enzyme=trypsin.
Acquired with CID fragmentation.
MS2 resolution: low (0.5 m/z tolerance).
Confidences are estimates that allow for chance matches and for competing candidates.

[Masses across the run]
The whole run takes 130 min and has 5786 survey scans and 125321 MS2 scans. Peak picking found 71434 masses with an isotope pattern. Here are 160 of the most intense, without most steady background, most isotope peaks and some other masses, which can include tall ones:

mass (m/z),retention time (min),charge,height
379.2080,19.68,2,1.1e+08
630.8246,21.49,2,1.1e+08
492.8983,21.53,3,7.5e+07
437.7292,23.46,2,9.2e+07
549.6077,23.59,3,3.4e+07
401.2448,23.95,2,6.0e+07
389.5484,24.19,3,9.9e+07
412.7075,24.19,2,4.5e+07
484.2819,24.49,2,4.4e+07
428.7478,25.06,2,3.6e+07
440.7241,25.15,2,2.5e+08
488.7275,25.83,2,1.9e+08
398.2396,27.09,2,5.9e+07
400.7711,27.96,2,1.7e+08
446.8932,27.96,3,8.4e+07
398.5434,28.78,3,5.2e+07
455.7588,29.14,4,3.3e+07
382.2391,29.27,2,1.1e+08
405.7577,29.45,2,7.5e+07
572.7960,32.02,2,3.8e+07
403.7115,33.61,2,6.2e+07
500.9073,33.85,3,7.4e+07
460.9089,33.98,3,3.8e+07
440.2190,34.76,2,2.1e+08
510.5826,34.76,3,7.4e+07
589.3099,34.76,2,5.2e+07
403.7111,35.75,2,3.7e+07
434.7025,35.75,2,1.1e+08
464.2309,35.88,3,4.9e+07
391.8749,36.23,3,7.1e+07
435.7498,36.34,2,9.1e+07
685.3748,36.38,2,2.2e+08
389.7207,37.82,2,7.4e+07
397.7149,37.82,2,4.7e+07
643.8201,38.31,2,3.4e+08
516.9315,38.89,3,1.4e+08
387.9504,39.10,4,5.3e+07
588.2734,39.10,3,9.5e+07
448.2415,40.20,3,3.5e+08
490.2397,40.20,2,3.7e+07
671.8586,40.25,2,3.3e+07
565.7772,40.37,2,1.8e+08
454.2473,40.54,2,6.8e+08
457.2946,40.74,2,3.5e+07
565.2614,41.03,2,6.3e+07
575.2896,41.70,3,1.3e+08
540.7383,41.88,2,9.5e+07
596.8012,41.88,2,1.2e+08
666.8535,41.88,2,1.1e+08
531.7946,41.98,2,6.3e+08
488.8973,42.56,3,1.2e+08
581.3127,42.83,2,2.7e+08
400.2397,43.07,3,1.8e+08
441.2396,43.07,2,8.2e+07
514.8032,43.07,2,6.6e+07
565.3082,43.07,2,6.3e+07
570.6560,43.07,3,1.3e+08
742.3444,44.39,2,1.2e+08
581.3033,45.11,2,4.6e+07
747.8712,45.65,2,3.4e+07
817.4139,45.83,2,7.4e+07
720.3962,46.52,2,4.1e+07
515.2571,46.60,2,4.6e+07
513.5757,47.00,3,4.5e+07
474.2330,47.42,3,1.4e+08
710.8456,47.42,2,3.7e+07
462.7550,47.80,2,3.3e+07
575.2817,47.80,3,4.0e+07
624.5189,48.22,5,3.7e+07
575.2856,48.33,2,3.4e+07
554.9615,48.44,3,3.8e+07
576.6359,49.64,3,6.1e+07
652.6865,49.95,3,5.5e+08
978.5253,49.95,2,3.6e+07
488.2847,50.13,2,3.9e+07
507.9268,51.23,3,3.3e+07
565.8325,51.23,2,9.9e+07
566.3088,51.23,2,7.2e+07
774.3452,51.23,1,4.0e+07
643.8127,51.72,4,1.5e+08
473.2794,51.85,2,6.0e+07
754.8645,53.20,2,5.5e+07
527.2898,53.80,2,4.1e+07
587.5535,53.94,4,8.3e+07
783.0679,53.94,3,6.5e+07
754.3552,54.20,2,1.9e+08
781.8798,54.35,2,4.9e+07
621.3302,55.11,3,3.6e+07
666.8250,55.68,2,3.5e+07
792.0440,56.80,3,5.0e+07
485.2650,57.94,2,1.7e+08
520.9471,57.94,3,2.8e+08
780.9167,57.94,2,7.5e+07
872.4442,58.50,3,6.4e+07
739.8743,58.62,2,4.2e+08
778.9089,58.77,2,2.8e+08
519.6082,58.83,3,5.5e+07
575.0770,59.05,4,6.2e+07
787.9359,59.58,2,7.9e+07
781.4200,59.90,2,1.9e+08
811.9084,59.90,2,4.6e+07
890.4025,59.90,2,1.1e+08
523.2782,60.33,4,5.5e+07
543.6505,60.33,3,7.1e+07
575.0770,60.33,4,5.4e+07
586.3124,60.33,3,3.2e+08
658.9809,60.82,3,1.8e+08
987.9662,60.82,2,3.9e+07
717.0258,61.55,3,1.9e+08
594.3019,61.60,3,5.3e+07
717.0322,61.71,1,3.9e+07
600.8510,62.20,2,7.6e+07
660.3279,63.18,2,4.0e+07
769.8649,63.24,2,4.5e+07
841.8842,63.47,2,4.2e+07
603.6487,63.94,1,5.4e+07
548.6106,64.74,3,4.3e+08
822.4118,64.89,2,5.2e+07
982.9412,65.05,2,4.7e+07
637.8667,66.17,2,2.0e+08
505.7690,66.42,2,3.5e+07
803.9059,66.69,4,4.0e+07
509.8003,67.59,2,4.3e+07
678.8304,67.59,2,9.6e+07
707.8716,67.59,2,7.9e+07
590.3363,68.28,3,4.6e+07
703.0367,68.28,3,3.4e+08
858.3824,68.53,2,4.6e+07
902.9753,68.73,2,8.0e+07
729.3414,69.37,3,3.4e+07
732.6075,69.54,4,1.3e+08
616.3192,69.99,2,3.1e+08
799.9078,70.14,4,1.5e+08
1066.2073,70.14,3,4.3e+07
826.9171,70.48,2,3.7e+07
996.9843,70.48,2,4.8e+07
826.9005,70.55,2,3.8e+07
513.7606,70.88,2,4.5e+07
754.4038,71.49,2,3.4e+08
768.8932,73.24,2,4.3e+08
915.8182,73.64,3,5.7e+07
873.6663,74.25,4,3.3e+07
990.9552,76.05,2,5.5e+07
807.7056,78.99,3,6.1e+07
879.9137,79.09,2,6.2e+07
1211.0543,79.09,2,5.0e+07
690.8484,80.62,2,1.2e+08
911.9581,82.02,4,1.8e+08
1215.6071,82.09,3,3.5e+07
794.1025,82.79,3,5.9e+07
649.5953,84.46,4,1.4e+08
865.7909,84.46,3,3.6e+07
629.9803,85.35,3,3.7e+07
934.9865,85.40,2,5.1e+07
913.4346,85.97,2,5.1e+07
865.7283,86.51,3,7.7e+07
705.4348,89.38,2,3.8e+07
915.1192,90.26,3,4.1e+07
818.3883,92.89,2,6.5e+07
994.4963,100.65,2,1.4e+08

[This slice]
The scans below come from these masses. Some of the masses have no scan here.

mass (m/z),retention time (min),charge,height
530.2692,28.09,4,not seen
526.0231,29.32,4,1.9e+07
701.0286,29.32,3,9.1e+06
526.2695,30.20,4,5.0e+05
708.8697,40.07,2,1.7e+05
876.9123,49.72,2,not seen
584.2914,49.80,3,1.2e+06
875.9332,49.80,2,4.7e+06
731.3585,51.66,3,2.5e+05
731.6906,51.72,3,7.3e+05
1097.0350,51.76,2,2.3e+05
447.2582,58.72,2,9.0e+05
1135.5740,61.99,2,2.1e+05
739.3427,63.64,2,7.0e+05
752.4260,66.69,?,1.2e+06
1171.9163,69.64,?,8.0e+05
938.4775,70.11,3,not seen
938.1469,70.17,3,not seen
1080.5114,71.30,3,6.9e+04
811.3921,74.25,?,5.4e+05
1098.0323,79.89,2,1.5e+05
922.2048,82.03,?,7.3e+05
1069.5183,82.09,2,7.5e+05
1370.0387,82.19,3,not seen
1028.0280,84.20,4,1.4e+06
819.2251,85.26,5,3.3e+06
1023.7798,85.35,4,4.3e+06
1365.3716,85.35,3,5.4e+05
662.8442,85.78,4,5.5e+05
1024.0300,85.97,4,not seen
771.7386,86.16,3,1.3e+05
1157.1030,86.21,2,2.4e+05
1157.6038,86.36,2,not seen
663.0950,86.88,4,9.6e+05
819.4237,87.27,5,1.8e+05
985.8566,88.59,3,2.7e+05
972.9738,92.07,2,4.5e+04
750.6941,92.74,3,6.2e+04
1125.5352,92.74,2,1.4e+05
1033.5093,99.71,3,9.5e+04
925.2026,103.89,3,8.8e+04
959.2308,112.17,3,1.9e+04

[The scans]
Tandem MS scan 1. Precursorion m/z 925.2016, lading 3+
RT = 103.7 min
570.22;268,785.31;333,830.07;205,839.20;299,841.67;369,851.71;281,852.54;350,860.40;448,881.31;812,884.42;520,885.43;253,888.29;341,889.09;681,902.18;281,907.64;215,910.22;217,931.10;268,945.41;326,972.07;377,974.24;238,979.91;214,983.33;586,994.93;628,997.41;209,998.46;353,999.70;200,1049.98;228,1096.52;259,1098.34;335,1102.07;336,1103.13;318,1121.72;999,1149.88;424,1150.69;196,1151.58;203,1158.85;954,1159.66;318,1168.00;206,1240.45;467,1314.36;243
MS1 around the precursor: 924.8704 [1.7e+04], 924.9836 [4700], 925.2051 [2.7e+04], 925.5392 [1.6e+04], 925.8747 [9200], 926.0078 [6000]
Leading candidate: IKDVIPQGAIN(deam)ELTALVLVNTIYFK (tentative, 45%); else IKDVIPQ(deam)GAINELTALVLVNTIYFK (speculative, 30%); else IKDVIPQGAINELTALVLVNTIYFK picked at isotope +1 (speculative, 5%)
Ions assigned, taking the likeliest candidate: 570.22 = y4 | 785.31 = y6 | 884.42 = y7 | 997.41 = y8 | 1096.52 = y9 | 889.09 = b17^2+ | 945.41 = b18^2+ | 994.93 = b19^2+ | 1314.36 = b24^2+ | 885.43 = y7 iso1

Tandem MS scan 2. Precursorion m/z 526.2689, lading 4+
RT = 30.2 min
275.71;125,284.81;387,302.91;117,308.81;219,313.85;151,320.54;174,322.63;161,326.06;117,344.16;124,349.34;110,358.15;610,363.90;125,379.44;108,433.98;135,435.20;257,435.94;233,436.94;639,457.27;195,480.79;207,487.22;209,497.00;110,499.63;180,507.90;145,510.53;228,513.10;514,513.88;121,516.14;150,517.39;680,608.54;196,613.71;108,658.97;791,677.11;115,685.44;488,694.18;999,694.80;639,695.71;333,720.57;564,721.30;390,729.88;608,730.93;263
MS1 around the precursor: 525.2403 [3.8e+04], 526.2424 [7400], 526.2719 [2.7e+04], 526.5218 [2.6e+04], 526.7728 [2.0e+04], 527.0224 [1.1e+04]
Leading candidate: IRDQMAATEQ(deam)DKTPLQQK (tentative, 40%); else IRDQMAATEQDKTPLQQ(deam)K (speculative, 25%); else IRDQMAATEQDKTPLQ(deam)QK (speculative, 10%)
Positional isomers that this scan does not fully resolve.
Ions assigned, taking the likeliest candidate: 516.14 = y4 | 608.54 = y10^2+ | 658.97 = y11^2+ | 694.18 = y12^2+ | 729.88 = y13^2+ | 513.10 = b4 | 322.63 = b5^2+ | 358.15 = b6^2+ or y6^2+

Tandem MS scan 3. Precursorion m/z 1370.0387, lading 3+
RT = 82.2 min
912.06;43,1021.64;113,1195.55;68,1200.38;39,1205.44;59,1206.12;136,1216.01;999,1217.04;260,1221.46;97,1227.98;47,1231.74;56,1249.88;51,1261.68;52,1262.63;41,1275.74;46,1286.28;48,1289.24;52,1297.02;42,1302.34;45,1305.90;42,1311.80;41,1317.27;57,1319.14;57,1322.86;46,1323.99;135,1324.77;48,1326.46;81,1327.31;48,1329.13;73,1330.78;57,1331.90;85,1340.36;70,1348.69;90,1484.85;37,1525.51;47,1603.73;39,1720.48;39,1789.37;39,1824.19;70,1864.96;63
Leading candidate: HLEGMSDQAIM(ox)ELNLPTGIPIVYELDQNLKPTKPMR (speculative, 35%); else HLEGM(ox)SDQAIMELNLPTGIPIVYELDQNLKPTKPMR (speculative, 25%)
Positional isomers that this scan does not fully resolve.
Ions assigned, taking the likeliest candidate: 1021.64 = y17^2+ | 1206.12 = y21^2+ | 1319.14 = y23^2+ | 1864.96 = y33^2+ | 1789.37 = b32^2+ | 1326.46 = b24-17^2+

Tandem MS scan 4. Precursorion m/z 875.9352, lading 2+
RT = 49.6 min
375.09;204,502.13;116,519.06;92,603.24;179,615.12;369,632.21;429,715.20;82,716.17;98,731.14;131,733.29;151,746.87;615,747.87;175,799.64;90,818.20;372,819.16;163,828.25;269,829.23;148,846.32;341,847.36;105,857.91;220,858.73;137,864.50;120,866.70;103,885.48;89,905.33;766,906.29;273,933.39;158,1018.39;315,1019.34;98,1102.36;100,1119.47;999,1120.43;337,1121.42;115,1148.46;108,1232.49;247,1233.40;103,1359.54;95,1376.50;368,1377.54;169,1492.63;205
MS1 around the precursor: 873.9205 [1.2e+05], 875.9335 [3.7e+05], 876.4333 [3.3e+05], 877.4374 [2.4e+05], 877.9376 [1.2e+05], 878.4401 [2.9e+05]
Leading candidate: SGNPYITLSSQDINNK (firm, 99%)
Ions assigned: 375.09 = y3 | 603.24 = y5 | 731.14 = y6 | 818.20 = y7 | 905.33 = y8 | 1018.39 = y9 | 1119.47 = y10 | 1232.49 = y11 | 1492.63 = y13 | 746.87 = y13^2+ | 519.06 = b5 | 632.21 = b6 | 733.29 = b7 | 846.32 = b8 | 933.39 = b9 | 1148.46 = b11 | 1376.50 = b13 | 1102.36 = y10-17 | 502.13 = b5-17 | 615.12 = b6-17 | 715.20 = b7-18 | 716.17 = b7-17 | 828.25 = b8-18 | 1359.54 = b13-17 | 866.70 = prec-18^2+ | 819.16 = y7 iso1 | 829.23 = b8-18 iso1 | 847.36 = b8 iso1 | 906.29 = y8 iso1 | 1019.34 = y9 iso1 | 1120.43 = y10 iso1 | 1233.40 = y11 iso1 | 1377.54 = b13 iso1

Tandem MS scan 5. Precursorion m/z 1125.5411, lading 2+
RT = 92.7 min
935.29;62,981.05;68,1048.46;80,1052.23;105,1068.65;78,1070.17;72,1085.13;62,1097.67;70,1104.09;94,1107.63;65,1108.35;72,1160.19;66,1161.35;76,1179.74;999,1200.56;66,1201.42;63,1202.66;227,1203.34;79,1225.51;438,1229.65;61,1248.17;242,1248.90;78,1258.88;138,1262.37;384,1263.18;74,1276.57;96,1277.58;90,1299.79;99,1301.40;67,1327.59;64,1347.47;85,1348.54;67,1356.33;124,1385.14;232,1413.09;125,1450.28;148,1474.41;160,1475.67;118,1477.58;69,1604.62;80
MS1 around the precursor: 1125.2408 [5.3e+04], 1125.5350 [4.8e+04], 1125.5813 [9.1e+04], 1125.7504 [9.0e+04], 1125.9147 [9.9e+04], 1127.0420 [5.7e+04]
Leading candidate: ETSSLQEQADILYMLYSMK (good, 90%)
Ions assigned: 935.29 = y7 | 1048.46 = y8 | 1276.57 = y10 | 1347.47 = y11 | 1475.67 = y12 | 1604.62 = y13 | 1202.66 = b11 | 1277.58 = y10 iso1 | 1348.54 = y11 iso1

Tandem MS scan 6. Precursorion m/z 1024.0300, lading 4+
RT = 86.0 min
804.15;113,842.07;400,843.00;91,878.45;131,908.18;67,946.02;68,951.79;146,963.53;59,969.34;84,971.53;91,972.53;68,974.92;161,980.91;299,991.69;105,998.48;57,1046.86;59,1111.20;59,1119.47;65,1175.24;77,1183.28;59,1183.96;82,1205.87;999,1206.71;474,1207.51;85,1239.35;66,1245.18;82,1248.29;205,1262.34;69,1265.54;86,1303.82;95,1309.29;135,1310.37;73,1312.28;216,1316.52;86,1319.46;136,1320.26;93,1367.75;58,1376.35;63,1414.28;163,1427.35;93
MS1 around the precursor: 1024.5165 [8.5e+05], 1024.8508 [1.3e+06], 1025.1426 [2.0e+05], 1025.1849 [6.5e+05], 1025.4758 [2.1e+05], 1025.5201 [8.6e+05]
Leading candidate: HLEGMSDQAIMELNLPTGIPIVYELDQNLKPTKPMR picked at isotope +1 (speculative, 15%); else HLEGMSDQAIMELN(deam)LPTGIPIVYELDQNLKPTKPMR (speculative, 10%); else HLEGMSDQAIMELNLPTGIPIVYELDQN(deam)LKPTKPMR (speculative, 10%); else HLEGMSDQAIMELNLPTGIPIVYELDQ(deam)NLKPTKPMR (speculative, 5%)
Ions assigned, taking the likeliest candidate: 1205.87 = y21^2+ | 1319.46 = y23^2+ | 969.34 = b9 | 842.07 = b15^2+ or y22^3+

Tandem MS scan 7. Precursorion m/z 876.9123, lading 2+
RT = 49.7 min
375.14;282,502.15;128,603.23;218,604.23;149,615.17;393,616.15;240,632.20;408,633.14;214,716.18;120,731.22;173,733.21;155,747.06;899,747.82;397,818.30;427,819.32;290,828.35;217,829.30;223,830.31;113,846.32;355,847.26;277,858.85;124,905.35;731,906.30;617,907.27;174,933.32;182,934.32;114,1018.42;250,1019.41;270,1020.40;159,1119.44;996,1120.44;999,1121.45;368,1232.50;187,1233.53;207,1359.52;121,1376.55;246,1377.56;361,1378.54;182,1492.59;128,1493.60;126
Leading candidate: SGN(deam)PYITLSSQ(deam)DINNK (speculative, 35%); else SGN(deam)PYITLSSQDIN(deam)NK (speculative, 25%); else SGN(deam)PYITLSSQDINNK picked at isotope +1 (speculative, 20%); else SGN(deam)PYITLSSQDINN(deam)K (speculative, 5%)
Ions assigned, taking the likeliest candidate: 375.14 = y3 | 603.23 = y5 | 819.32 = y7 | 906.30 = y8 | 1019.41 = y9 | 1120.44 = y10 | 1233.53 = y11 | 1492.59 = b14 | 502.15 = b5-18 | 615.17 = b6-18 | 716.18 = b7-18 | 829.30 = b8-18 | 907.27 = y8 iso1 | 1020.40 = y9 iso1 | 1121.45 = y10 iso1

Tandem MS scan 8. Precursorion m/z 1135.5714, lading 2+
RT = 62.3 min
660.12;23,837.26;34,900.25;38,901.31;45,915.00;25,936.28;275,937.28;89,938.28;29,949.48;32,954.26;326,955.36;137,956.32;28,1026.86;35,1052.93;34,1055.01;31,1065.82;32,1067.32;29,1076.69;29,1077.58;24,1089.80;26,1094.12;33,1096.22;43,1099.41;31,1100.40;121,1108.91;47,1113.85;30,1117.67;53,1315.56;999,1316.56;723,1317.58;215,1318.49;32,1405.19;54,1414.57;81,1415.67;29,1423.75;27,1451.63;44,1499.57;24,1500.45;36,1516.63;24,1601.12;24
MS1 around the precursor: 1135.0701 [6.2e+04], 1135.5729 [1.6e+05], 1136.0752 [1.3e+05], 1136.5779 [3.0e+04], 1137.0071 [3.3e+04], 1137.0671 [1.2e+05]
Leading candidate: LYTEGYQVPPGATYTAIEAPK picked at isotope +1 (tentative, 40%)
Ions assigned: 1315.56 = y13 | 1414.57 = y14 | 954.26 = b8 | 837.26 = b7-18 | 936.28 = b8-18 | 955.36 = b8 iso1 | 1316.56 = y13 iso1 | 1415.67 = y14 iso1

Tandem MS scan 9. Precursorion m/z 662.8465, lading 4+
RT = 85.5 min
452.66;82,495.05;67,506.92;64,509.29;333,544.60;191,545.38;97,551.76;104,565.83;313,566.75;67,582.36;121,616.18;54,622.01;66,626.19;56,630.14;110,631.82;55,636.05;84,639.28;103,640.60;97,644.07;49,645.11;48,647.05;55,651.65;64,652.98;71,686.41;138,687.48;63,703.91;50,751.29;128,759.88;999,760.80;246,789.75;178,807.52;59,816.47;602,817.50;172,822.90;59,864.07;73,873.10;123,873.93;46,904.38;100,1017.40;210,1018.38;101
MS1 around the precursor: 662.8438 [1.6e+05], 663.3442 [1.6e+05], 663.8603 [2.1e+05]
Leading candidate: FDHPFLFIIFEEHTQSPIFVGK (tentative, 45%); else FDHPFLFIIFEEHTQSPLFVGK (tentative, 45%)
The sequence fits with Ile and with Leu.
Ions assigned, taking the likeliest candidate: 622.01 = y11^2+ | 686.41 = y12^2+ | 759.88 = y13^2+ | 816.47 = y14^2+ | 873.10 = y15^2+ | 582.36 = y15^3+ | 904.38 = b7 | 452.66 = b7^2+ | 1017.40 = b8 | 509.29 = b8^2+ | 565.83 = b9^2+ | 639.28 = b10^2+ | 703.91 = b11^2+ | 807.52 = y14-18^2+ | 864.07 = y15-18^2+ | 626.19 = b5-18 | 1018.38 = b8 iso1

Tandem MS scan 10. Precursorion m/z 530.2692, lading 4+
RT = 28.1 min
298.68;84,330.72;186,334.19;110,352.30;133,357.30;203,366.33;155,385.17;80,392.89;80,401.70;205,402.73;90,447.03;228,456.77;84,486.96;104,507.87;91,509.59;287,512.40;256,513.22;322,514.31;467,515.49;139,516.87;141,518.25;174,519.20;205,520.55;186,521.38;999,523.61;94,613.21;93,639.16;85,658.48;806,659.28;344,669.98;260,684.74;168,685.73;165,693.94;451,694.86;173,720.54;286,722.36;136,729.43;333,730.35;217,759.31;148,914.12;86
Leading candidate: IRDQM(ox)AATEQDKTPLQQK picked at isotope +1 (fair, 80%); else IRDQM(ox)AATEQ(deam)DKTPLQQK (speculative, 5%)
A deamidated peptide is hard to tell from a heavier isotope of the unmodified one.
Ions assigned, taking the likeliest candidate: 613.21 = y5 | 658.48 = y11^2+ | 693.94 = y12^2+ | 729.43 = y13^2+ | 385.17 = b3 | 513.22 = b4 | 330.72 = b5^2+ | 366.33 = b6^2+ | 401.70 = b7^2+ | 516.87 = b9^2+ | 507.87 = b9-18^2+

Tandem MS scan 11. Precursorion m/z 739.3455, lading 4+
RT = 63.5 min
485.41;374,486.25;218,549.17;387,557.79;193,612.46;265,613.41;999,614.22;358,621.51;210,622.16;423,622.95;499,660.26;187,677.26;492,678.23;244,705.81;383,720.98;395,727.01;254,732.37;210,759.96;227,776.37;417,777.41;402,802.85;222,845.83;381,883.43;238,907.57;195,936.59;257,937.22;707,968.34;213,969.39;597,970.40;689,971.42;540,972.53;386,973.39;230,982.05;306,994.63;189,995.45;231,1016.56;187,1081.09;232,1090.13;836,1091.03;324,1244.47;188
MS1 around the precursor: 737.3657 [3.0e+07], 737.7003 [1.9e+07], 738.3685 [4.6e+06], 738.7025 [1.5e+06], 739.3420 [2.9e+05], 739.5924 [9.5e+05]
Leading candidate: QNYLAEHC(cam)PPLHIPGSM(ox)SEVQELC(cam)K picked at isotope +1 (speculative, 35%); else Q(deam)NYLAEHC(cam)PPLHIP(ox)GSMSEVQELC(cam)K (speculative, 25%); else QN(deam)YLAEHC(cam)PPLHIPGSM(ox)SEVQELC(cam)K (speculative, 15%); else Q(deam)NYLAEHC(cam)PPLHIPGSM(ox)SEVQELC(cam)K (speculative, 10%)
Ions assigned, taking the likeliest candidate: 549.17 = y4 | 677.26 = y5 | 776.37 = y6 | 969.39 = y17^2+ | 759.96 = b20^3+ | 660.26 = y5-17 | 936.59 = b24^3+ or y24-18^3+ | 1016.56 = b8 or b18-17^2+ | 678.23 = y5 iso1

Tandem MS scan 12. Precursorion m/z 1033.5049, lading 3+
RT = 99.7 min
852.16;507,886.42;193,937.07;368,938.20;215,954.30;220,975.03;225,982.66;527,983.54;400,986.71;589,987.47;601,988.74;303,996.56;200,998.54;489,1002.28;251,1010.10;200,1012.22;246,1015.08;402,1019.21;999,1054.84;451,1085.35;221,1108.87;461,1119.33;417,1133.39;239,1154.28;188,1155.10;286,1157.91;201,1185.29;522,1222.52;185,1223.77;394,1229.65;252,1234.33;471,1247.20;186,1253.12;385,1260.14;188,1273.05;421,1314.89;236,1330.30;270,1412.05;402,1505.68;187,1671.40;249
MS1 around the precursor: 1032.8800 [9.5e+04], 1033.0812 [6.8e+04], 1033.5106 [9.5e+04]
Leading candidate: none found

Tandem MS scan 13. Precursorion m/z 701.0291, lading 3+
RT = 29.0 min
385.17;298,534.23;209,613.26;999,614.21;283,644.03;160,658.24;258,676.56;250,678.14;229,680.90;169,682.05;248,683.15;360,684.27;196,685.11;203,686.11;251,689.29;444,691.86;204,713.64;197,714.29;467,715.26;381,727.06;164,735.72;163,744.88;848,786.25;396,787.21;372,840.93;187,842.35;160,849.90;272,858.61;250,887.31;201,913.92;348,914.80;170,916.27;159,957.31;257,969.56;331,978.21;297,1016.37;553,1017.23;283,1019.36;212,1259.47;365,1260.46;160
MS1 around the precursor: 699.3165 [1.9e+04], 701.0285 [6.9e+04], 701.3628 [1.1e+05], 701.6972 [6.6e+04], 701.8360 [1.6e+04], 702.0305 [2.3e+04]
Leading candidate: IRDQMAATEQDKTPLQQK (firm, 99%)
Ions assigned: 613.26 = y5 | 714.29 = y6 | 842.35 = y7 | 957.31 = y8 | 658.24 = y11^2+ | 916.27 = y16^2+ | 385.17 = b3 | 786.25 = b7 | 887.31 = b8 | 1016.37 = b9 | 1259.47 = b11 | 744.88 = b13^2+ | 913.92 = b16^2+ | 978.21 = b17^2+ | 534.23 = y9-18^2+ | 735.72 = b13-18^2+ | 840.93 = b15-18^2+ | 849.90 = b15^2+ or y15-18^2+ | 614.21 = y5 iso1 | 1017.23 = b9 iso1 | 1260.46 = b11 iso1

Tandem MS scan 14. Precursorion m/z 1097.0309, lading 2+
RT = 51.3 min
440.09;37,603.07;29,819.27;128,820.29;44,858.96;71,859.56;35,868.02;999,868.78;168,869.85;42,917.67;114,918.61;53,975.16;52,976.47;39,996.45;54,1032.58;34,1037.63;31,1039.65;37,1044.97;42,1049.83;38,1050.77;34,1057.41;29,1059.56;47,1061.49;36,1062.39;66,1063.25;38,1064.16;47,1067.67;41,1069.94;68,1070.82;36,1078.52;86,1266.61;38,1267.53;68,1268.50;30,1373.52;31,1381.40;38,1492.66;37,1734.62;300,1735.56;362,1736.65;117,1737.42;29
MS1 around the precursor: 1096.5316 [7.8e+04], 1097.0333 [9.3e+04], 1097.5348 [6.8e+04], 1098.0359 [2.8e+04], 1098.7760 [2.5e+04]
Leading candidate: SLASVPQQN(deam)GFSGVSETAGAQR picked at isotope +1 (good, 90%)
Ions assigned: 603.07 = y6 | 819.27 = y8 | 1062.39 = y11 | 1266.61 = y13 | 1381.40 = y14 | 1734.62 = y17 | 868.02 = y17^2+ | 917.67 = y18^2+ | 996.45 = y20^2+ | 1373.52 = b14 | 1492.66 = y15-17 | 858.96 = y17-18^2+ | 440.09 = b5-18 | 820.29 = y8 iso1 | 1063.25 = y11 iso1 | 1735.56 = y17 iso1

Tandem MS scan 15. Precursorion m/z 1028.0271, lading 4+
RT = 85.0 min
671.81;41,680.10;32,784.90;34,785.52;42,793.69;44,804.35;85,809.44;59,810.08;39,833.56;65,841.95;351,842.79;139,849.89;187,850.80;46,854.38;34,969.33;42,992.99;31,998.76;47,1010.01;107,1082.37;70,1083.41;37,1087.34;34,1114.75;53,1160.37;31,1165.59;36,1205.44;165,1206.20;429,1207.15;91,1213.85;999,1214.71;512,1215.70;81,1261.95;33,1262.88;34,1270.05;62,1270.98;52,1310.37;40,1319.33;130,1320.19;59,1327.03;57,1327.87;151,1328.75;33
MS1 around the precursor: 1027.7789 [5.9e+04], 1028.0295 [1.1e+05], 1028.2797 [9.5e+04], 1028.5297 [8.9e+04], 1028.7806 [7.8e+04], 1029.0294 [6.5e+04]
Leading candidate: HLEGMSDQAIMELNLPTGIPIVYELDQNLKPTKPM(ox)R picked at isotope +1 (tentative, 45%); else HLEGMSDQAIM(ox)ELNLPTGIPIVYELDQ(deam)NLKPTKPMR (speculative, 15%); else HLEGM(ox)SDQAIMELNLPTGIPIVYELDQ(deam)NLKPTKPMR (speculative, 5%); else HLEGMSDQAIMELNLPTGIPIVYELDQN(deam)LKPTKPM(ox)R (speculative, 5%)
Ions assigned, taking the likeliest candidate: 1114.75 = y19^2+ | 1213.85 = y21^2+ | 1270.05 = y22^2+ | 1082.37 = b10 | 841.95 = b15^2+ | 1205.44 = y21-17^2+ | 1083.41 = b10 iso1

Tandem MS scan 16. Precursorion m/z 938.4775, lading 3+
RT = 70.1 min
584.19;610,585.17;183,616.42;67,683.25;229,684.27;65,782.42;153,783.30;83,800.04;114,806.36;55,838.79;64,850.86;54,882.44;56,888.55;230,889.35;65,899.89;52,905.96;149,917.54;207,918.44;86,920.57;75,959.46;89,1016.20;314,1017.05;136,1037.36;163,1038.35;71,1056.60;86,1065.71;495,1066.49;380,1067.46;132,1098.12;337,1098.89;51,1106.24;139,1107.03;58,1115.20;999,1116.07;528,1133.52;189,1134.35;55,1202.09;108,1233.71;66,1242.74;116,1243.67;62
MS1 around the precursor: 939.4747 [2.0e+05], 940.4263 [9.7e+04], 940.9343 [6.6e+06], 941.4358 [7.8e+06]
Leading candidate: HGLSDPSEITPPIQAQDMIVVPSAPGR picked at isotope +1 (good, 85%)
Ions assigned: 584.19 = y6 | 683.25 = y7 | 782.42 = y8 | 888.55 = y17^2+ | 1037.36 = b10 | 616.42 = b12^2+ | 959.46 = b18^2+ | 1016.20 = b19^2+ | 1065.71 = b20^2+ | 1115.20 = b21^2+ | 1242.74 = b24^2+ | 1056.60 = b20-18^2+ | 1233.71 = b24-18^2+ | 585.17 = y6 iso1 | 684.27 = y7 iso1 | 783.30 = y8 iso1 | 1038.35 = b10 iso1

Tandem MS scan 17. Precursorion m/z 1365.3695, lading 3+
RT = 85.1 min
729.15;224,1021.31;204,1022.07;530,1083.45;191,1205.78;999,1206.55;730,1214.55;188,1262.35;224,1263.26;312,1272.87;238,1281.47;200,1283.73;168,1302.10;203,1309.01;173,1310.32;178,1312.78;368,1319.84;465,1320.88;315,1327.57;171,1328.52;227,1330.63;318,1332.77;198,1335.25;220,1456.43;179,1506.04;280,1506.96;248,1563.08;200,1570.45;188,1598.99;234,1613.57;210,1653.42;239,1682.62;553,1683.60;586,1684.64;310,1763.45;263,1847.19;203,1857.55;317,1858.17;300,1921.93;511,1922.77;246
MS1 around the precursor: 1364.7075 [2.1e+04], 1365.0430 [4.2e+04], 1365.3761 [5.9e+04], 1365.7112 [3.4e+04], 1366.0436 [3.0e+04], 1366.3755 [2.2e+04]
Leading candidate: HLEGMSDQAIMELN(deam)LPTGIPIVYELDQNLKPTKPMR picked at isotope +1 (good, 85%); else HLEGMSDQAIMELNLPTGIPIVYELDQ(deam)NLKPTKPMR picked at isotope +1 (speculative, 5%)
Ions assigned, taking the likeliest candidate: 1205.78 = y21^2+ | 1262.35 = y22^2+ | 1319.84 = y23^2+ | 1563.08 = y27^2+ | 1763.45 = y31^2+ | 1857.55 = y33^2+ | 1921.93 = y34^2+ | 1570.45 = b14 | 1682.62 = b30^2+ | 1653.42 = y29-18^2+ | 1327.57 = y11 or b24^2+

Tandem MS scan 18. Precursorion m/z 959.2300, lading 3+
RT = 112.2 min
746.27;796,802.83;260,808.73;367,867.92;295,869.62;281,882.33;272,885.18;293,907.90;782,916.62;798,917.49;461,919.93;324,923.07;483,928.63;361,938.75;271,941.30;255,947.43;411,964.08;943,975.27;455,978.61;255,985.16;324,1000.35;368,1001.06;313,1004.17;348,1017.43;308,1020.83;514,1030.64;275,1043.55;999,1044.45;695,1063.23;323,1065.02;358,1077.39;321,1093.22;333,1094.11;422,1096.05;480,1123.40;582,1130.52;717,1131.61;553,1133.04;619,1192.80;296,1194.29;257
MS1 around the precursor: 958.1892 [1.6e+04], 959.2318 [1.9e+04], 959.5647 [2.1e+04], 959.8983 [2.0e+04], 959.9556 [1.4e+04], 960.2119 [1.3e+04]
Leading candidate: DYVISLGVVKPLLSFISPSIPITFLR picked at isotope +1 (tentative, 40%)
Ions assigned: 746.27 = y6 | 1043.55 = y9 | 1130.52 = y10 | 1192.80 = y22^2+ | 916.62 = b17^2+ | 1065.02 = b20^2+ | 1044.45 = y9 iso1 | 1131.61 = y10 iso1

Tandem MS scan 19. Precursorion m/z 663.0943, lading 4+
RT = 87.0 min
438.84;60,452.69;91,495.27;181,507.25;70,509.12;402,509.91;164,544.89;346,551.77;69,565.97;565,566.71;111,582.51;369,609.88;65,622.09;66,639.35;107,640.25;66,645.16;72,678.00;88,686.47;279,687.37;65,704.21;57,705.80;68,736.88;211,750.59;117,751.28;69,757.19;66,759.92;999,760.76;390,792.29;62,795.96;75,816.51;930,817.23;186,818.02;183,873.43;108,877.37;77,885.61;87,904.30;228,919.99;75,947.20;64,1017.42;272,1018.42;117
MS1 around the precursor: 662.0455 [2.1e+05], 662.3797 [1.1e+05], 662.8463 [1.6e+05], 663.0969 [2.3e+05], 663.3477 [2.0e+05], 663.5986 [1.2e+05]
Leading candidate: FDHPFLFIIFEEHTQSPIFVGK picked at isotope +1 (good, 90%)
Ions assigned: 622.09 = y11^2+ | 686.47 = y12^2+ | 759.92 = y13^2+ | 816.51 = y14^2+ | 544.89 = y14^3+ | 873.43 = y15^2+ | 582.51 = y15^3+ | 750.59 = y19^3+ | 757.19 = b6 | 904.30 = b7 | 452.69 = b7^2+ | 1017.42 = b8 | 509.12 = b8^2+ | 565.97 = b9^2+ | 639.35 = b10^2+ | 704.21 = b11^2+ | 1018.42 = b8 iso1

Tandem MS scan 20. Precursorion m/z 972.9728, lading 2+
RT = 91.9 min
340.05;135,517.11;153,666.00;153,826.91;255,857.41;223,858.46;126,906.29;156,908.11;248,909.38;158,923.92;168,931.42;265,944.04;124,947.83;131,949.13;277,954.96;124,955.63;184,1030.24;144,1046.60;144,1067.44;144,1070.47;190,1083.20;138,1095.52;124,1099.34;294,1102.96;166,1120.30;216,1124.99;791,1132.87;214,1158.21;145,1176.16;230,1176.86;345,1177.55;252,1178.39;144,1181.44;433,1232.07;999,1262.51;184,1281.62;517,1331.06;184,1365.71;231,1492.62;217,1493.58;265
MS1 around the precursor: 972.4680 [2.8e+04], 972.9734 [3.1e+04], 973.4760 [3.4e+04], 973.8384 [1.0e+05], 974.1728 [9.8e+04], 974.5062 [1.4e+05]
Leading candidate: YETWCYELNLIAEGLK (good, 85%)
Ions assigned: 517.11 = y5 | 857.41 = y8 | 1099.34 = y10 | 1262.51 = y11 | 1365.71 = y12 | 826.91 = y14^2+ | 858.46 = y8 iso1

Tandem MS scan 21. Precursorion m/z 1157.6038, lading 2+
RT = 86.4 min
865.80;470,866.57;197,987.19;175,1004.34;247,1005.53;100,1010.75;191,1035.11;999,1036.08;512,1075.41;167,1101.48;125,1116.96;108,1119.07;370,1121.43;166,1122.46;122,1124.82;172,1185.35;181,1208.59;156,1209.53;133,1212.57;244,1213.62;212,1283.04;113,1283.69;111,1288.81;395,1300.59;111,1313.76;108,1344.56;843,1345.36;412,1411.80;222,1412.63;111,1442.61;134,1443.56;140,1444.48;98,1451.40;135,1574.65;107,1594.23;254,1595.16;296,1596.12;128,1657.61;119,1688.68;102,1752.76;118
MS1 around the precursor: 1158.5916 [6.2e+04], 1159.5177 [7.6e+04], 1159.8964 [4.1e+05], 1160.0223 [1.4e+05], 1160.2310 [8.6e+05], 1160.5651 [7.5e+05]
Leading candidate: MLPIGLNMC(cam)APTDQDLIVLAK picked at isotope +1 (speculative, 30%)
Ions assigned: 1212.57 = y11 | 1283.69 = y12 | 1443.56 = y13 | 1574.65 = y14 | 1688.68 = y15 | 1035.11 = y19^2+ | 1101.48 = b10 | 1657.61 = b15 | 1752.76 = b16-18 | 1213.62 = y11 iso1 | 1444.48 = y13 iso1

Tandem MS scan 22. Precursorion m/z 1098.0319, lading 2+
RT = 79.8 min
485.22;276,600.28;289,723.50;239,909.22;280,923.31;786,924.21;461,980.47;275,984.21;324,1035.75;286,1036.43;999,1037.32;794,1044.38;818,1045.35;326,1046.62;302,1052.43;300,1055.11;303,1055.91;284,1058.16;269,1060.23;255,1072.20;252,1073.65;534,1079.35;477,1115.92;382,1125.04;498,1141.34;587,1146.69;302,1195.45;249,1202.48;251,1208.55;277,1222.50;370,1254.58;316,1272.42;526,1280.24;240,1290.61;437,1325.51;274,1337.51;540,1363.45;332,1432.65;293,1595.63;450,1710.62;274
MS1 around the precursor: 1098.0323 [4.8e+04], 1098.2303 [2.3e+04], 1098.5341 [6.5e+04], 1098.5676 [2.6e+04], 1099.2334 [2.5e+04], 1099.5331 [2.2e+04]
Leading candidate: DLQTEASLDSVLC(cam)YDPVAAK (good, 90%)
Ions assigned: 485.22 = y5 | 600.28 = y6 | 923.31 = y8 | 1036.43 = y9 | 1222.50 = y11 | 1337.51 = y12 | 984.21 = y18^2+ | 1272.42 = b12 | 1595.63 = b14 | 1710.62 = b15 | 1254.58 = b12-18 | 1432.65 = b13 or y13-18 | 924.21 = y8 iso1 | 1037.32 = y9 iso1

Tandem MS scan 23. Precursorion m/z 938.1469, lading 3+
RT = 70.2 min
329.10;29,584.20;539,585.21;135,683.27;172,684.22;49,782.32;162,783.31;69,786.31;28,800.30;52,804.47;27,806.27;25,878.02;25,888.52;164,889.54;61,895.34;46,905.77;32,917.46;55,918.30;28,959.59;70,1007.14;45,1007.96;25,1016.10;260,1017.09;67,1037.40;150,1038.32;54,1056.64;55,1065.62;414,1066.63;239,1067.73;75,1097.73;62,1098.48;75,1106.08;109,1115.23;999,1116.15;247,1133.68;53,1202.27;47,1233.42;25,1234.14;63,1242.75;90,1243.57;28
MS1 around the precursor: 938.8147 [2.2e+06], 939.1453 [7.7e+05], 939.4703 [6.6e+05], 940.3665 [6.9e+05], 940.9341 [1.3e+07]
Leading candidate: HGLSDPSEITPPIQAQDMIVVPSAPGR (tentative, 60%)
Ions assigned: 329.10 = y3 | 584.20 = y6 | 683.27 = y7 | 782.32 = y8 | 895.34 = y9 | 888.52 = y17^2+ | 1037.40 = b10 | 959.59 = b18^2+ | 1016.10 = b19^2+ | 1065.62 = b20^2+ | 1115.23 = b21^2+ | 1242.75 = b24^2+ | 1106.08 = b21-18^2+ | 585.21 = y6 iso1 | 684.22 = y7 iso1 | 783.31 = y8 iso1 | 1038.32 = b10 iso1

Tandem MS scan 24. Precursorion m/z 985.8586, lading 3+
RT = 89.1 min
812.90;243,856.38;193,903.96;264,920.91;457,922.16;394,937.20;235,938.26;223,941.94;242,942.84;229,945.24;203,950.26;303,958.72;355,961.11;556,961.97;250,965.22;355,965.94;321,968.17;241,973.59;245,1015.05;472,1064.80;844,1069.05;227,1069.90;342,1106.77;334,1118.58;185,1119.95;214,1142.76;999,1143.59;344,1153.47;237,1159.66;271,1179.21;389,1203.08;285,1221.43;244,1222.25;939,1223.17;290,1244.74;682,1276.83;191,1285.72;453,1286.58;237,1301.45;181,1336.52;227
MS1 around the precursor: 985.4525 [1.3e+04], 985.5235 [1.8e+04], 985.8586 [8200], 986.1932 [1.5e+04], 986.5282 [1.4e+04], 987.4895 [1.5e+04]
Leading candidate: ISALQSAGVVVSMSPAQLGTTIYKEFEK picked at isotope +1 (good, 90%)
Ions assigned: 812.90 = y14^2+ | 856.38 = y15^2+ | 965.94 = y17^2+ | 1015.05 = y18^2+ | 1064.80 = y19^2+ | 1142.76 = y21^2+ | 1285.72 = y24^2+ | 1276.83 = y24-18^2+

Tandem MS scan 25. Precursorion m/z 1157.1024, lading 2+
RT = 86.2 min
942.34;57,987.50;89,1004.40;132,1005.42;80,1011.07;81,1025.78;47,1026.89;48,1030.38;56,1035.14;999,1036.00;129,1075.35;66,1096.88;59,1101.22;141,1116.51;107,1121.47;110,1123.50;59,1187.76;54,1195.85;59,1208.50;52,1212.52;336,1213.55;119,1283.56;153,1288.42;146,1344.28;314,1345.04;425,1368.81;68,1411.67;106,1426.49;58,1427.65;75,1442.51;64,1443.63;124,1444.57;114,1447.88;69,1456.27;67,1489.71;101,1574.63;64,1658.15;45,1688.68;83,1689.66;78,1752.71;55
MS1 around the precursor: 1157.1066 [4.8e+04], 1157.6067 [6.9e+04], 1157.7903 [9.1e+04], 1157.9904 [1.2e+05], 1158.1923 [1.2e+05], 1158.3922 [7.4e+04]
Leading candidate: MLPIGLNMC(cam)APTDQDLIVLAK (good, 90%)
Ions assigned: 1212.52 = y11 | 1283.56 = y12 | 1443.63 = y13 | 1574.63 = y14 | 1688.68 = y15 | 1035.14 = y19^2+ | 1030.38 = b9 | 1752.71 = b16-18 | 1213.55 = y11 iso1 | 1444.57 = y13 iso1 | 1689.66 = y15 iso1

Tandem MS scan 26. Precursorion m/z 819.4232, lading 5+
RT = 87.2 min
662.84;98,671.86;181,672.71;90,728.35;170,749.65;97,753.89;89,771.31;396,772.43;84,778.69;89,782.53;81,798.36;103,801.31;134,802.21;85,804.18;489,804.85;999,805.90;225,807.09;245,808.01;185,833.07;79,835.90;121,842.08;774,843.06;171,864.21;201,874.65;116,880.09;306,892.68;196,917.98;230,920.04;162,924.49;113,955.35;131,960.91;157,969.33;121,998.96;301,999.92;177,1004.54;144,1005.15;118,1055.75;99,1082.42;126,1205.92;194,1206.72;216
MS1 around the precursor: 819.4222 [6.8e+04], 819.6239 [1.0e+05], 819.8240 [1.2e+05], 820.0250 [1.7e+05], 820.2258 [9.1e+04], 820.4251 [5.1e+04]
Leading candidate: HLEGMSDQAIMELNLPTGIPIVYELDQN(deam)LKPTKPMR (speculative, 15%); else HLEGMSDQAIMELNLPTGIPIVYELDQ(deam)NLKPTKPMR (speculative, 10%); else HLEGMSDQAIMELN(deam)LPTGIPIVYELDQNLKPTKPMR (speculative, 10%)
Positional isomers that this scan does not fully resolve.
Ions assigned, taking the likeliest candidate: 804.85 = y21^3+ | 1082.42 = b10 | 671.86 = b12^2+ | 728.35 = b13^2+ | 833.07 = b15-18^2+ | 842.08 = b15^2+ or y22^3+ | 969.33 = b9 or b18^2+

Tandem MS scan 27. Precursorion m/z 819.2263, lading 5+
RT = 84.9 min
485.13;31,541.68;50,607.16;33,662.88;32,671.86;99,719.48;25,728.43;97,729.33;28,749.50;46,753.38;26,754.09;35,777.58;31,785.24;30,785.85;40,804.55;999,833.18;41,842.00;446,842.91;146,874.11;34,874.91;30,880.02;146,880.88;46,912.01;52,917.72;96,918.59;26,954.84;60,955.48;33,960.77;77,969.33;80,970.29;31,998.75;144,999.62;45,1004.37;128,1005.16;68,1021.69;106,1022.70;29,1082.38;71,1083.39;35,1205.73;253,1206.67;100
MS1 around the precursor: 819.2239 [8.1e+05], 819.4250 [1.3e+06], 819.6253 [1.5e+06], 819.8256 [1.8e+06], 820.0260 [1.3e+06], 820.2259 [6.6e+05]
Leading candidate: HLEGMSDQAIMELNLPTGIPIVYELDQNLKPTKPMR (good, 90%)
Ions assigned: 1021.69 = y17^2+ | 1205.73 = y21^2+ | 804.55 = y21^3+ | 880.02 = y23^3+ | 917.72 = y24^3+ | 1004.37 = y26^3+ | 969.33 = b9 | 1082.38 = b10 | 671.86 = b12^2+ | 728.43 = b13^2+ | 842.00 = b15^2+ or y22^3+ | 970.29 = b9 iso1 | 1083.39 = b10 iso1

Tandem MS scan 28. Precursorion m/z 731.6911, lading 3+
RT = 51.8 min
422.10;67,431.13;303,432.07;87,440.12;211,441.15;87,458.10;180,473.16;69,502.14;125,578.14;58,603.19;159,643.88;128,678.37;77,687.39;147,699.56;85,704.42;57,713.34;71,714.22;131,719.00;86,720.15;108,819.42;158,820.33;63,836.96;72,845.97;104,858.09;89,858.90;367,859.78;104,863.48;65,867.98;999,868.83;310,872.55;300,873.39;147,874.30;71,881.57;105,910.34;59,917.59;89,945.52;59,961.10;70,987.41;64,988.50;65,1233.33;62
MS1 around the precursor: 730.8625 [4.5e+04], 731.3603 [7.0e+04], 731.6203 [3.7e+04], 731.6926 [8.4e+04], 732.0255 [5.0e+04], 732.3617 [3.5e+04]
Leading candidate: SLASVPQQ(deam)NGFSGVSETAGAQR picked at isotope +1 (tentative, 45%); else SLASVPQ(deam)QNGFSGVSETAGAQR picked at isotope +1 (tentative, 45%)
Ions assigned, taking the likeliest candidate: 431.13 = y4 | 502.14 = y5 | 603.19 = y6 | 867.98 = y17^2+ | 917.59 = y18^2+ | 961.10 = y19^2+ | 458.10 = b5 | 687.39 = b14^2+ | 845.97 = b17^2+ | 881.57 = b18^2+ | 910.34 = b19^2+ | 945.52 = b20^2+ | 714.22 = y7-18 | 858.90 = y17-18^2+ | 987.41 = y20-18^2+ | 440.12 = b5-18 | 678.37 = b14-18^2+ | 836.96 = b17-18^2+ | 872.55 = b18-18^2+ | 819.42 = y16^2+ or y8 | 432.07 = y4 iso1 | 441.15 = b5-18 iso1

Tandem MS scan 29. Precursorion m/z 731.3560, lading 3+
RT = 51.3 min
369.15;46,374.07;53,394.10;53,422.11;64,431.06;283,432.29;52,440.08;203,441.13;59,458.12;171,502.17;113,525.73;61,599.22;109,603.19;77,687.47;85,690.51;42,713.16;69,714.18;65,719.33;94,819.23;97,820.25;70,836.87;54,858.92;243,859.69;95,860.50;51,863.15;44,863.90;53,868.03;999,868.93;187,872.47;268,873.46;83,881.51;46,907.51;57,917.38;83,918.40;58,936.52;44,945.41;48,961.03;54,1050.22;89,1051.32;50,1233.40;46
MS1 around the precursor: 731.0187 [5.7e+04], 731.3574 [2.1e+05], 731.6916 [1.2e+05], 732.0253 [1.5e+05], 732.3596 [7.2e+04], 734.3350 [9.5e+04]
Leading candidate: SLASVPQQN(deam)GFSGVSETAGAQR (tentative, 60%); else SLASVPQQ(deam)NGFSGVSETAGAQR (speculative, 15%); else SLASVPQ(deam)QNGFSGVSETAGAQR (speculative, 10%)
Positional isomers that this scan does not fully resolve.
Ions assigned, taking the likeliest candidate: 374.07 = y3 | 431.06 = y4 | 502.17 = y5 | 603.19 = y6 | 868.03 = y17^2+ | 917.38 = y18^2+ | 961.03 = y19^2+ | 458.12 = b5 | 687.47 = b14^2+ | 881.51 = b18^2+ | 945.41 = b20^2+ | 858.92 = y17-18^2+ | 440.08 = b5-18 | 836.87 = b17-18^2+ | 872.47 = b18-18^2+ | 936.52 = b20-18^2+ | 819.23 = y8 or y16^2+ | 441.13 = b5-18 iso1

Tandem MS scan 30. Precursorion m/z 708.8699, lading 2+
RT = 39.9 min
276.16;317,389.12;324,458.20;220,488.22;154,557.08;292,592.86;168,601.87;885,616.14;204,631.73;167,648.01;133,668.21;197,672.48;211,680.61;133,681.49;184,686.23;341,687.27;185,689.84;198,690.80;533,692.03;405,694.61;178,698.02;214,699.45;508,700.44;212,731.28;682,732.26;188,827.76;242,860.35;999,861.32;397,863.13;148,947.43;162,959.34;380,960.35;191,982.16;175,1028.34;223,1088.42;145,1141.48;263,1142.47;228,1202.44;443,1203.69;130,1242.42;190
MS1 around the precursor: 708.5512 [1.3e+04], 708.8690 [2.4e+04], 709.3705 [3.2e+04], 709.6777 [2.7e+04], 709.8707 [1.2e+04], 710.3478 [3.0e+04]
Leading candidate: TINEVEN(deam)QVLTR (good, 85%); else TINEVENQ(deam)VLTR (speculative, 15%)
Positional isomers that this scan does not fully resolve.
Ions assigned, taking the likeliest candidate: 276.16 = y2 | 389.12 = y3 | 488.22 = y4 | 616.14 = y5 | 731.28 = y6 | 860.35 = y7 | 959.34 = y8 | 1088.42 = y9 | 1202.44 = y10 | 601.87 = y10^2+ | 458.20 = b4 | 557.08 = b5 | 686.23 = b6 | 1028.34 = b9 | 1141.48 = b10 | 1242.42 = b11 | 592.86 = y10-18^2+ | 668.21 = b6-18 | 699.45 = prec-18^2+ | 687.27 = b6 iso1 | 732.26 = y6 iso1 | 861.32 = y7 iso1 | 960.35 = y8 iso1 | 1142.47 = b10 iso1

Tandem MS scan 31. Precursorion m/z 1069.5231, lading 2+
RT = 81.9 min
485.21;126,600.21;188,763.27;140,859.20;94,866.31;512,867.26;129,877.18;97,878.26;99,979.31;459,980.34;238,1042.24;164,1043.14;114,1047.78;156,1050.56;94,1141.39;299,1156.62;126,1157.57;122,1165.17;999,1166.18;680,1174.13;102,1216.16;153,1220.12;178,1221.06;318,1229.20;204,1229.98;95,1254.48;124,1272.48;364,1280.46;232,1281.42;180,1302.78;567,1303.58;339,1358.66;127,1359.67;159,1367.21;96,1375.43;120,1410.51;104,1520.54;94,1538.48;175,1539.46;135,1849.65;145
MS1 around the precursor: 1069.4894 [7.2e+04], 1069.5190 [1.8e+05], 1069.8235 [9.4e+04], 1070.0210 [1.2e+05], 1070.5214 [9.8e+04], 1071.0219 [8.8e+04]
Against scan 22, the neutral mass is about 57.02 Da lighter. Shared peaks include scan 22's b12, y5 and y6. Moved by the same mass: scan 22's b14 to 1538.48, y8 to 866.31, y9 to 979.31, y12 to 1280.46.
Leading candidate: DLQTEASLDSVLCYDPVAAK (good, 90%)
Ions assigned: 485.21 = y5 | 600.21 = y6 | 763.27 = y7 | 866.31 = y8 | 979.31 = y9 | 1280.46 = y12 | 1272.48 = b12 | 1375.43 = b13 | 1538.48 = b14 | 1849.65 = b17 | 1042.24 = b10-18 | 1141.39 = b11-18 | 1254.48 = b12-18 | 1520.54 = b14-18 | 867.26 = y8 iso1 | 980.34 = y9 iso1 | 1043.14 = b10-18 iso1 | 1281.42 = y12 iso1 | 1539.46 = b14 iso1

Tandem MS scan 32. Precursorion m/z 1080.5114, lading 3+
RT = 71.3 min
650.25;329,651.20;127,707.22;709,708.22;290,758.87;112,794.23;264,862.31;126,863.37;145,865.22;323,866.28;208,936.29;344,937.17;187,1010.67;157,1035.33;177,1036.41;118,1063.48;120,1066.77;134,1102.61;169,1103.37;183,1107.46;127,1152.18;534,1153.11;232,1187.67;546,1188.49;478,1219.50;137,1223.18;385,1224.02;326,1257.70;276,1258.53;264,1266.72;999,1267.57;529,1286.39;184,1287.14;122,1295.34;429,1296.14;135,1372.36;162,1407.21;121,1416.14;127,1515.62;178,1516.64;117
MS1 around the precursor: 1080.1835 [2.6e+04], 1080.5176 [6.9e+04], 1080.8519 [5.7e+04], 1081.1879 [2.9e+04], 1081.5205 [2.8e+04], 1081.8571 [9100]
Leading candidate: FC(cam)QEFQHYPAMGGVAPQALAVAASGPGSSFR picked at isotope +1 (good, 90%)
Ions assigned: 650.25 = y6 | 707.22 = y7 | 794.23 = y8 | 865.22 = y9 | 936.29 = y10 | 1035.33 = y11 | 1219.50 = y13 | 1515.62 = y16 | 758.87 = y16^2+ | 862.31 = b15^2+ | 1010.67 = b18^2+ | 1066.77 = b19^2+ | 1102.61 = b20^2+ | 1152.18 = b21^2+ | 1187.67 = b22^2+ | 1223.18 = b23^2+ | 1266.72 = b24^2+ | 1295.34 = b25^2+ | 1372.36 = b27^2+ | 1416.14 = b28^2+ | 651.20 = y6 iso1 | 708.22 = y7 iso1 | 866.28 = y9 iso1 | 937.17 = y10 iso1 | 1036.41 = y11 iso1 | 1516.64 = y16 iso1

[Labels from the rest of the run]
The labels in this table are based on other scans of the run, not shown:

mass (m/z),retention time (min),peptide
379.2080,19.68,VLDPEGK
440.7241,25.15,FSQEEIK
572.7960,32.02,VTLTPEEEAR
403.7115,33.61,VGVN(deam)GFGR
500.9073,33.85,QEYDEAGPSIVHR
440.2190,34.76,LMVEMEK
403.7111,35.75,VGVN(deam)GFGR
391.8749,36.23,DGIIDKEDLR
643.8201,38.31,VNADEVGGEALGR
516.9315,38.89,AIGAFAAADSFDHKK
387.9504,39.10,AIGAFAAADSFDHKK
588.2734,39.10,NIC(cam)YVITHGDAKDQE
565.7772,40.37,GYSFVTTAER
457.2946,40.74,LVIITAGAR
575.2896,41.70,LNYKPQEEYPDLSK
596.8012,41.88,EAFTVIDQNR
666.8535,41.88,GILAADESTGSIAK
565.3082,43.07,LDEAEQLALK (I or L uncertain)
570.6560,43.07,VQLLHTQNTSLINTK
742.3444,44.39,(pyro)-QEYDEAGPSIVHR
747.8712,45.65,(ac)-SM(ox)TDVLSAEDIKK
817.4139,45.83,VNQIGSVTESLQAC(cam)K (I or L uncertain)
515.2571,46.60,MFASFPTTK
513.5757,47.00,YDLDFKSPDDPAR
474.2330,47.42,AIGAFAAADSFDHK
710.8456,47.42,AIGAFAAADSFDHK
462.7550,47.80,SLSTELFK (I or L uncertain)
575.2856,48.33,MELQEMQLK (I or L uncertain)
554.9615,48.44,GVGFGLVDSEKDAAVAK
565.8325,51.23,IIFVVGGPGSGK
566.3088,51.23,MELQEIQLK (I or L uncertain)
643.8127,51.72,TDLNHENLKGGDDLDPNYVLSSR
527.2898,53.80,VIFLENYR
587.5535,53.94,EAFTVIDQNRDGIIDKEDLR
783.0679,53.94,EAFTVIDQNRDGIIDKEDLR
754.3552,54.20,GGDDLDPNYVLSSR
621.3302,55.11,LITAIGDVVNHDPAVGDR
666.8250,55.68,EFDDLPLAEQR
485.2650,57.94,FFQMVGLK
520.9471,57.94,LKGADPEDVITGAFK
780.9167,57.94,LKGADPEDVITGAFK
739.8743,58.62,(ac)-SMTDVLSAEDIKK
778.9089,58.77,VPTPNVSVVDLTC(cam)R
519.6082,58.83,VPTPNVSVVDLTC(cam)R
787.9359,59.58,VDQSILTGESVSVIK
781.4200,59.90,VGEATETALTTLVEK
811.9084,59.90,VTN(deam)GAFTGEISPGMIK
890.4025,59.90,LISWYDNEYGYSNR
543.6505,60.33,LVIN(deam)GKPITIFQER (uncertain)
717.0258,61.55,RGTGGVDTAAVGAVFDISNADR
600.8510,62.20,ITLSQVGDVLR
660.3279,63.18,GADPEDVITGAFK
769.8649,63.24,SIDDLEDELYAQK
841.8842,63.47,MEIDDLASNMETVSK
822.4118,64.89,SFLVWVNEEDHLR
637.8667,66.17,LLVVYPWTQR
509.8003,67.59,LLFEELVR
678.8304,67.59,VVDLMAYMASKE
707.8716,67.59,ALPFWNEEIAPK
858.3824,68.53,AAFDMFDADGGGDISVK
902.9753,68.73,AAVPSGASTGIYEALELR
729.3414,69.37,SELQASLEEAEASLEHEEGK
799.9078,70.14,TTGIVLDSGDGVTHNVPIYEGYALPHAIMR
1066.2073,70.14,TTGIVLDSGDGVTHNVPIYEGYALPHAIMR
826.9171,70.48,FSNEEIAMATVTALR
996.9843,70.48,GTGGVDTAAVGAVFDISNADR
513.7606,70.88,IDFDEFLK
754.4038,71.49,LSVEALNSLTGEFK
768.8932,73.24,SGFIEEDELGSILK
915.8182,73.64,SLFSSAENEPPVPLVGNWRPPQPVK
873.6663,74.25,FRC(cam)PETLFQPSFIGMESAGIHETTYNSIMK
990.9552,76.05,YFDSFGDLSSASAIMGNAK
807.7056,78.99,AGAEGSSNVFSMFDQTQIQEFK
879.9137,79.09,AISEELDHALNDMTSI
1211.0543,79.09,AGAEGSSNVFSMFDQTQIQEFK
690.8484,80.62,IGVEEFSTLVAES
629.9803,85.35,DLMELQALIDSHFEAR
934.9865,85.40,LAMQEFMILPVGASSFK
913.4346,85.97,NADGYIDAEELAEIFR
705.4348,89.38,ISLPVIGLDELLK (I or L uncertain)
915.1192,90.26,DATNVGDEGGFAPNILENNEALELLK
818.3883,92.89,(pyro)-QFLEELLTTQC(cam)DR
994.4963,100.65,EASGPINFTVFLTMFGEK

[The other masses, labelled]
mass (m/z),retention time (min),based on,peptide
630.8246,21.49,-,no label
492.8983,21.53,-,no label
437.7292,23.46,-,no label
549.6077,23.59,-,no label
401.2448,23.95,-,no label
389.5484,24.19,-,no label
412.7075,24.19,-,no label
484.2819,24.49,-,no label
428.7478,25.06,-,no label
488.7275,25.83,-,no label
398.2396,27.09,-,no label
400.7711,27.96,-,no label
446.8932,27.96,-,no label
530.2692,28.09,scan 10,IRDQM(ox)AATEQDKTPLQQK picked at isotope +1 (uncertain)
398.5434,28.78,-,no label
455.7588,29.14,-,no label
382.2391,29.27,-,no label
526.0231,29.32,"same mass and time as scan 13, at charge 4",IRDQMAATEQDKTPLQQK
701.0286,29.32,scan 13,IRDQMAATEQDKTPLQQK
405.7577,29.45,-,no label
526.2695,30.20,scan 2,IRDQMAATEQ(deam)DKTPLQQK (only a guess)
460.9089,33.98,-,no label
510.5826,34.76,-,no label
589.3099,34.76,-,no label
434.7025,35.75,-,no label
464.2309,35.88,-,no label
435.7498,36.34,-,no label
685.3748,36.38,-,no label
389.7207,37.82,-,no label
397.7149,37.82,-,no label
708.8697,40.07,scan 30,TINEVEN(deam)QVLTR (site uncertain)
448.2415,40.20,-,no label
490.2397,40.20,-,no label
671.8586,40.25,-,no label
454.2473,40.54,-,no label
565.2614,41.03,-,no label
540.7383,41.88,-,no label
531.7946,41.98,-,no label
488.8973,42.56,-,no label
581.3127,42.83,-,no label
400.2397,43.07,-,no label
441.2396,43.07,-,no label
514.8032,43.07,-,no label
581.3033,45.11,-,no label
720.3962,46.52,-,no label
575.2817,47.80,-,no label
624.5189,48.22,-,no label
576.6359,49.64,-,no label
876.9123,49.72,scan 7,SGN(deam)PYITLSSQ(deam)DINNK (modification uncertain)
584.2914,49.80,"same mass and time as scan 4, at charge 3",SGNPYITLSSQDINNK
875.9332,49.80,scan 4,SGNPYITLSSQDINNK
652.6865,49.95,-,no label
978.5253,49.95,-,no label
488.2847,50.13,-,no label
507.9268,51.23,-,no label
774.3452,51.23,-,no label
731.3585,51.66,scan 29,SLASVPQQN(deam)GFSGVSETAGAQR (site uncertain)
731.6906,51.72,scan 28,SLASVPQQ(deam)NGFSGVSETAGAQR picked at isotope +1 (uncertain)
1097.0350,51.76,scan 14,SLASVPQQN(deam)GFSGVSETAGAQR picked at isotope +1
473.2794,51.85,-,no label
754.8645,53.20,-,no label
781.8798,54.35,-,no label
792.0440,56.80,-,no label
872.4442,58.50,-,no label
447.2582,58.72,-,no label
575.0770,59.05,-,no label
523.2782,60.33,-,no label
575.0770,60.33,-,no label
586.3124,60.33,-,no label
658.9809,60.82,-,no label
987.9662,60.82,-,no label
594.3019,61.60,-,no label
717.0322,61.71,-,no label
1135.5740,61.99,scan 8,LYTEGYQVPPGATYTAIEAPK picked at isotope +1 (only a guess)
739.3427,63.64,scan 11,QNYLAEHC(cam)PPLHIPGSM(ox)SEVQELC(cam)K picked at isotope +1 (modification uncertain)
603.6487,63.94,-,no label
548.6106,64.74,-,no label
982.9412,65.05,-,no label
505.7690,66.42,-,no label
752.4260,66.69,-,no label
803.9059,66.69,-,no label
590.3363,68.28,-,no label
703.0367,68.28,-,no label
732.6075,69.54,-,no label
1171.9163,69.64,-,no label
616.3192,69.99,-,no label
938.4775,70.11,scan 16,HGLSDPSEITPPIQAQDMIVVPSAPGR picked at isotope +1
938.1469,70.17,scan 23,HGLSDPSEITPPIQAQDMIVVPSAPGR (uncertain)
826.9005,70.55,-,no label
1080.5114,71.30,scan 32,FC(cam)QEFQHYPAMGGVAPQALAVAASGPGSSFR picked at isotope +1
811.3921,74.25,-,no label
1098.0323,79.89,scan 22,DLQTEASLDSVLC(cam)YDPVAAK
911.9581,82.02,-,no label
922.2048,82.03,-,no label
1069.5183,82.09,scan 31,DLQTEASLDSVLCYDPVAAK
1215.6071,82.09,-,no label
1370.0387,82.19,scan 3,HLEGMSDQAIM(ox)ELNLPTGIPIVYELDQNLKPTKPMR (only a guess)
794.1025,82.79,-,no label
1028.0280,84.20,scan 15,HLEGMSDQAIMELNLPTGIPIVYELDQNLKPTKPM(ox)R picked at isotope +1 (only a guess)
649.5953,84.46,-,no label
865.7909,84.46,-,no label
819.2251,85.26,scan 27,HLEGMSDQAIMELNLPTGIPIVYELDQNLKPTKPMR
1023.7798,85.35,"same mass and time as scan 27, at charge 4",HLEGMSDQAIMELNLPTGIPIVYELDQNLKPTKPMR
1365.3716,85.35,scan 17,HLEGMSDQAIMELN(deam)LPTGIPIVYELDQNLKPTKPMR picked at isotope +1
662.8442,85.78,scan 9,FDHPFLFIIFEEHTQSPIFVGK (I or L uncertain)
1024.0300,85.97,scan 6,HLEGMSDQAIMELNLPTGIPIVYELDQNLKPTKPMR picked at isotope +1 (only a guess)
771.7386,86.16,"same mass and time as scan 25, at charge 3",MLPIGLNMC(cam)APTDQDLIVLAK
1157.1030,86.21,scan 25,MLPIGLNMC(cam)APTDQDLIVLAK
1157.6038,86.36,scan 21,MLPIGLNMC(cam)APTDQDLIVLAK picked at isotope +1 (only a guess)
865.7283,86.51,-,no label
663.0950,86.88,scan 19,FDHPFLFIIFEEHTQSPIFVGK picked at isotope +1
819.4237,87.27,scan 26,HLEGMSDQAIMELNLPTGIPIVYELDQN(deam)LKPTKPMR (only a guess)
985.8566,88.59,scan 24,ISALQSAGVVVSMSPAQLGTTIYKEFEK picked at isotope +1
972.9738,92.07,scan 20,YETWCYELNLIAEGLK
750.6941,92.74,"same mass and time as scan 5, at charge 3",ETSSLQEQADILYMLYSMK
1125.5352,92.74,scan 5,ETSSLQEQADILYMLYSMK
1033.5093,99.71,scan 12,no label
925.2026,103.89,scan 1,IKDVIPQGAIN(deam)ELTALVLVNTIYFK (modification uncertain)
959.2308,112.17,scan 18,DYVISLGVVKPLLSFISPSIPITFLR picked at isotope +1 (only a guess)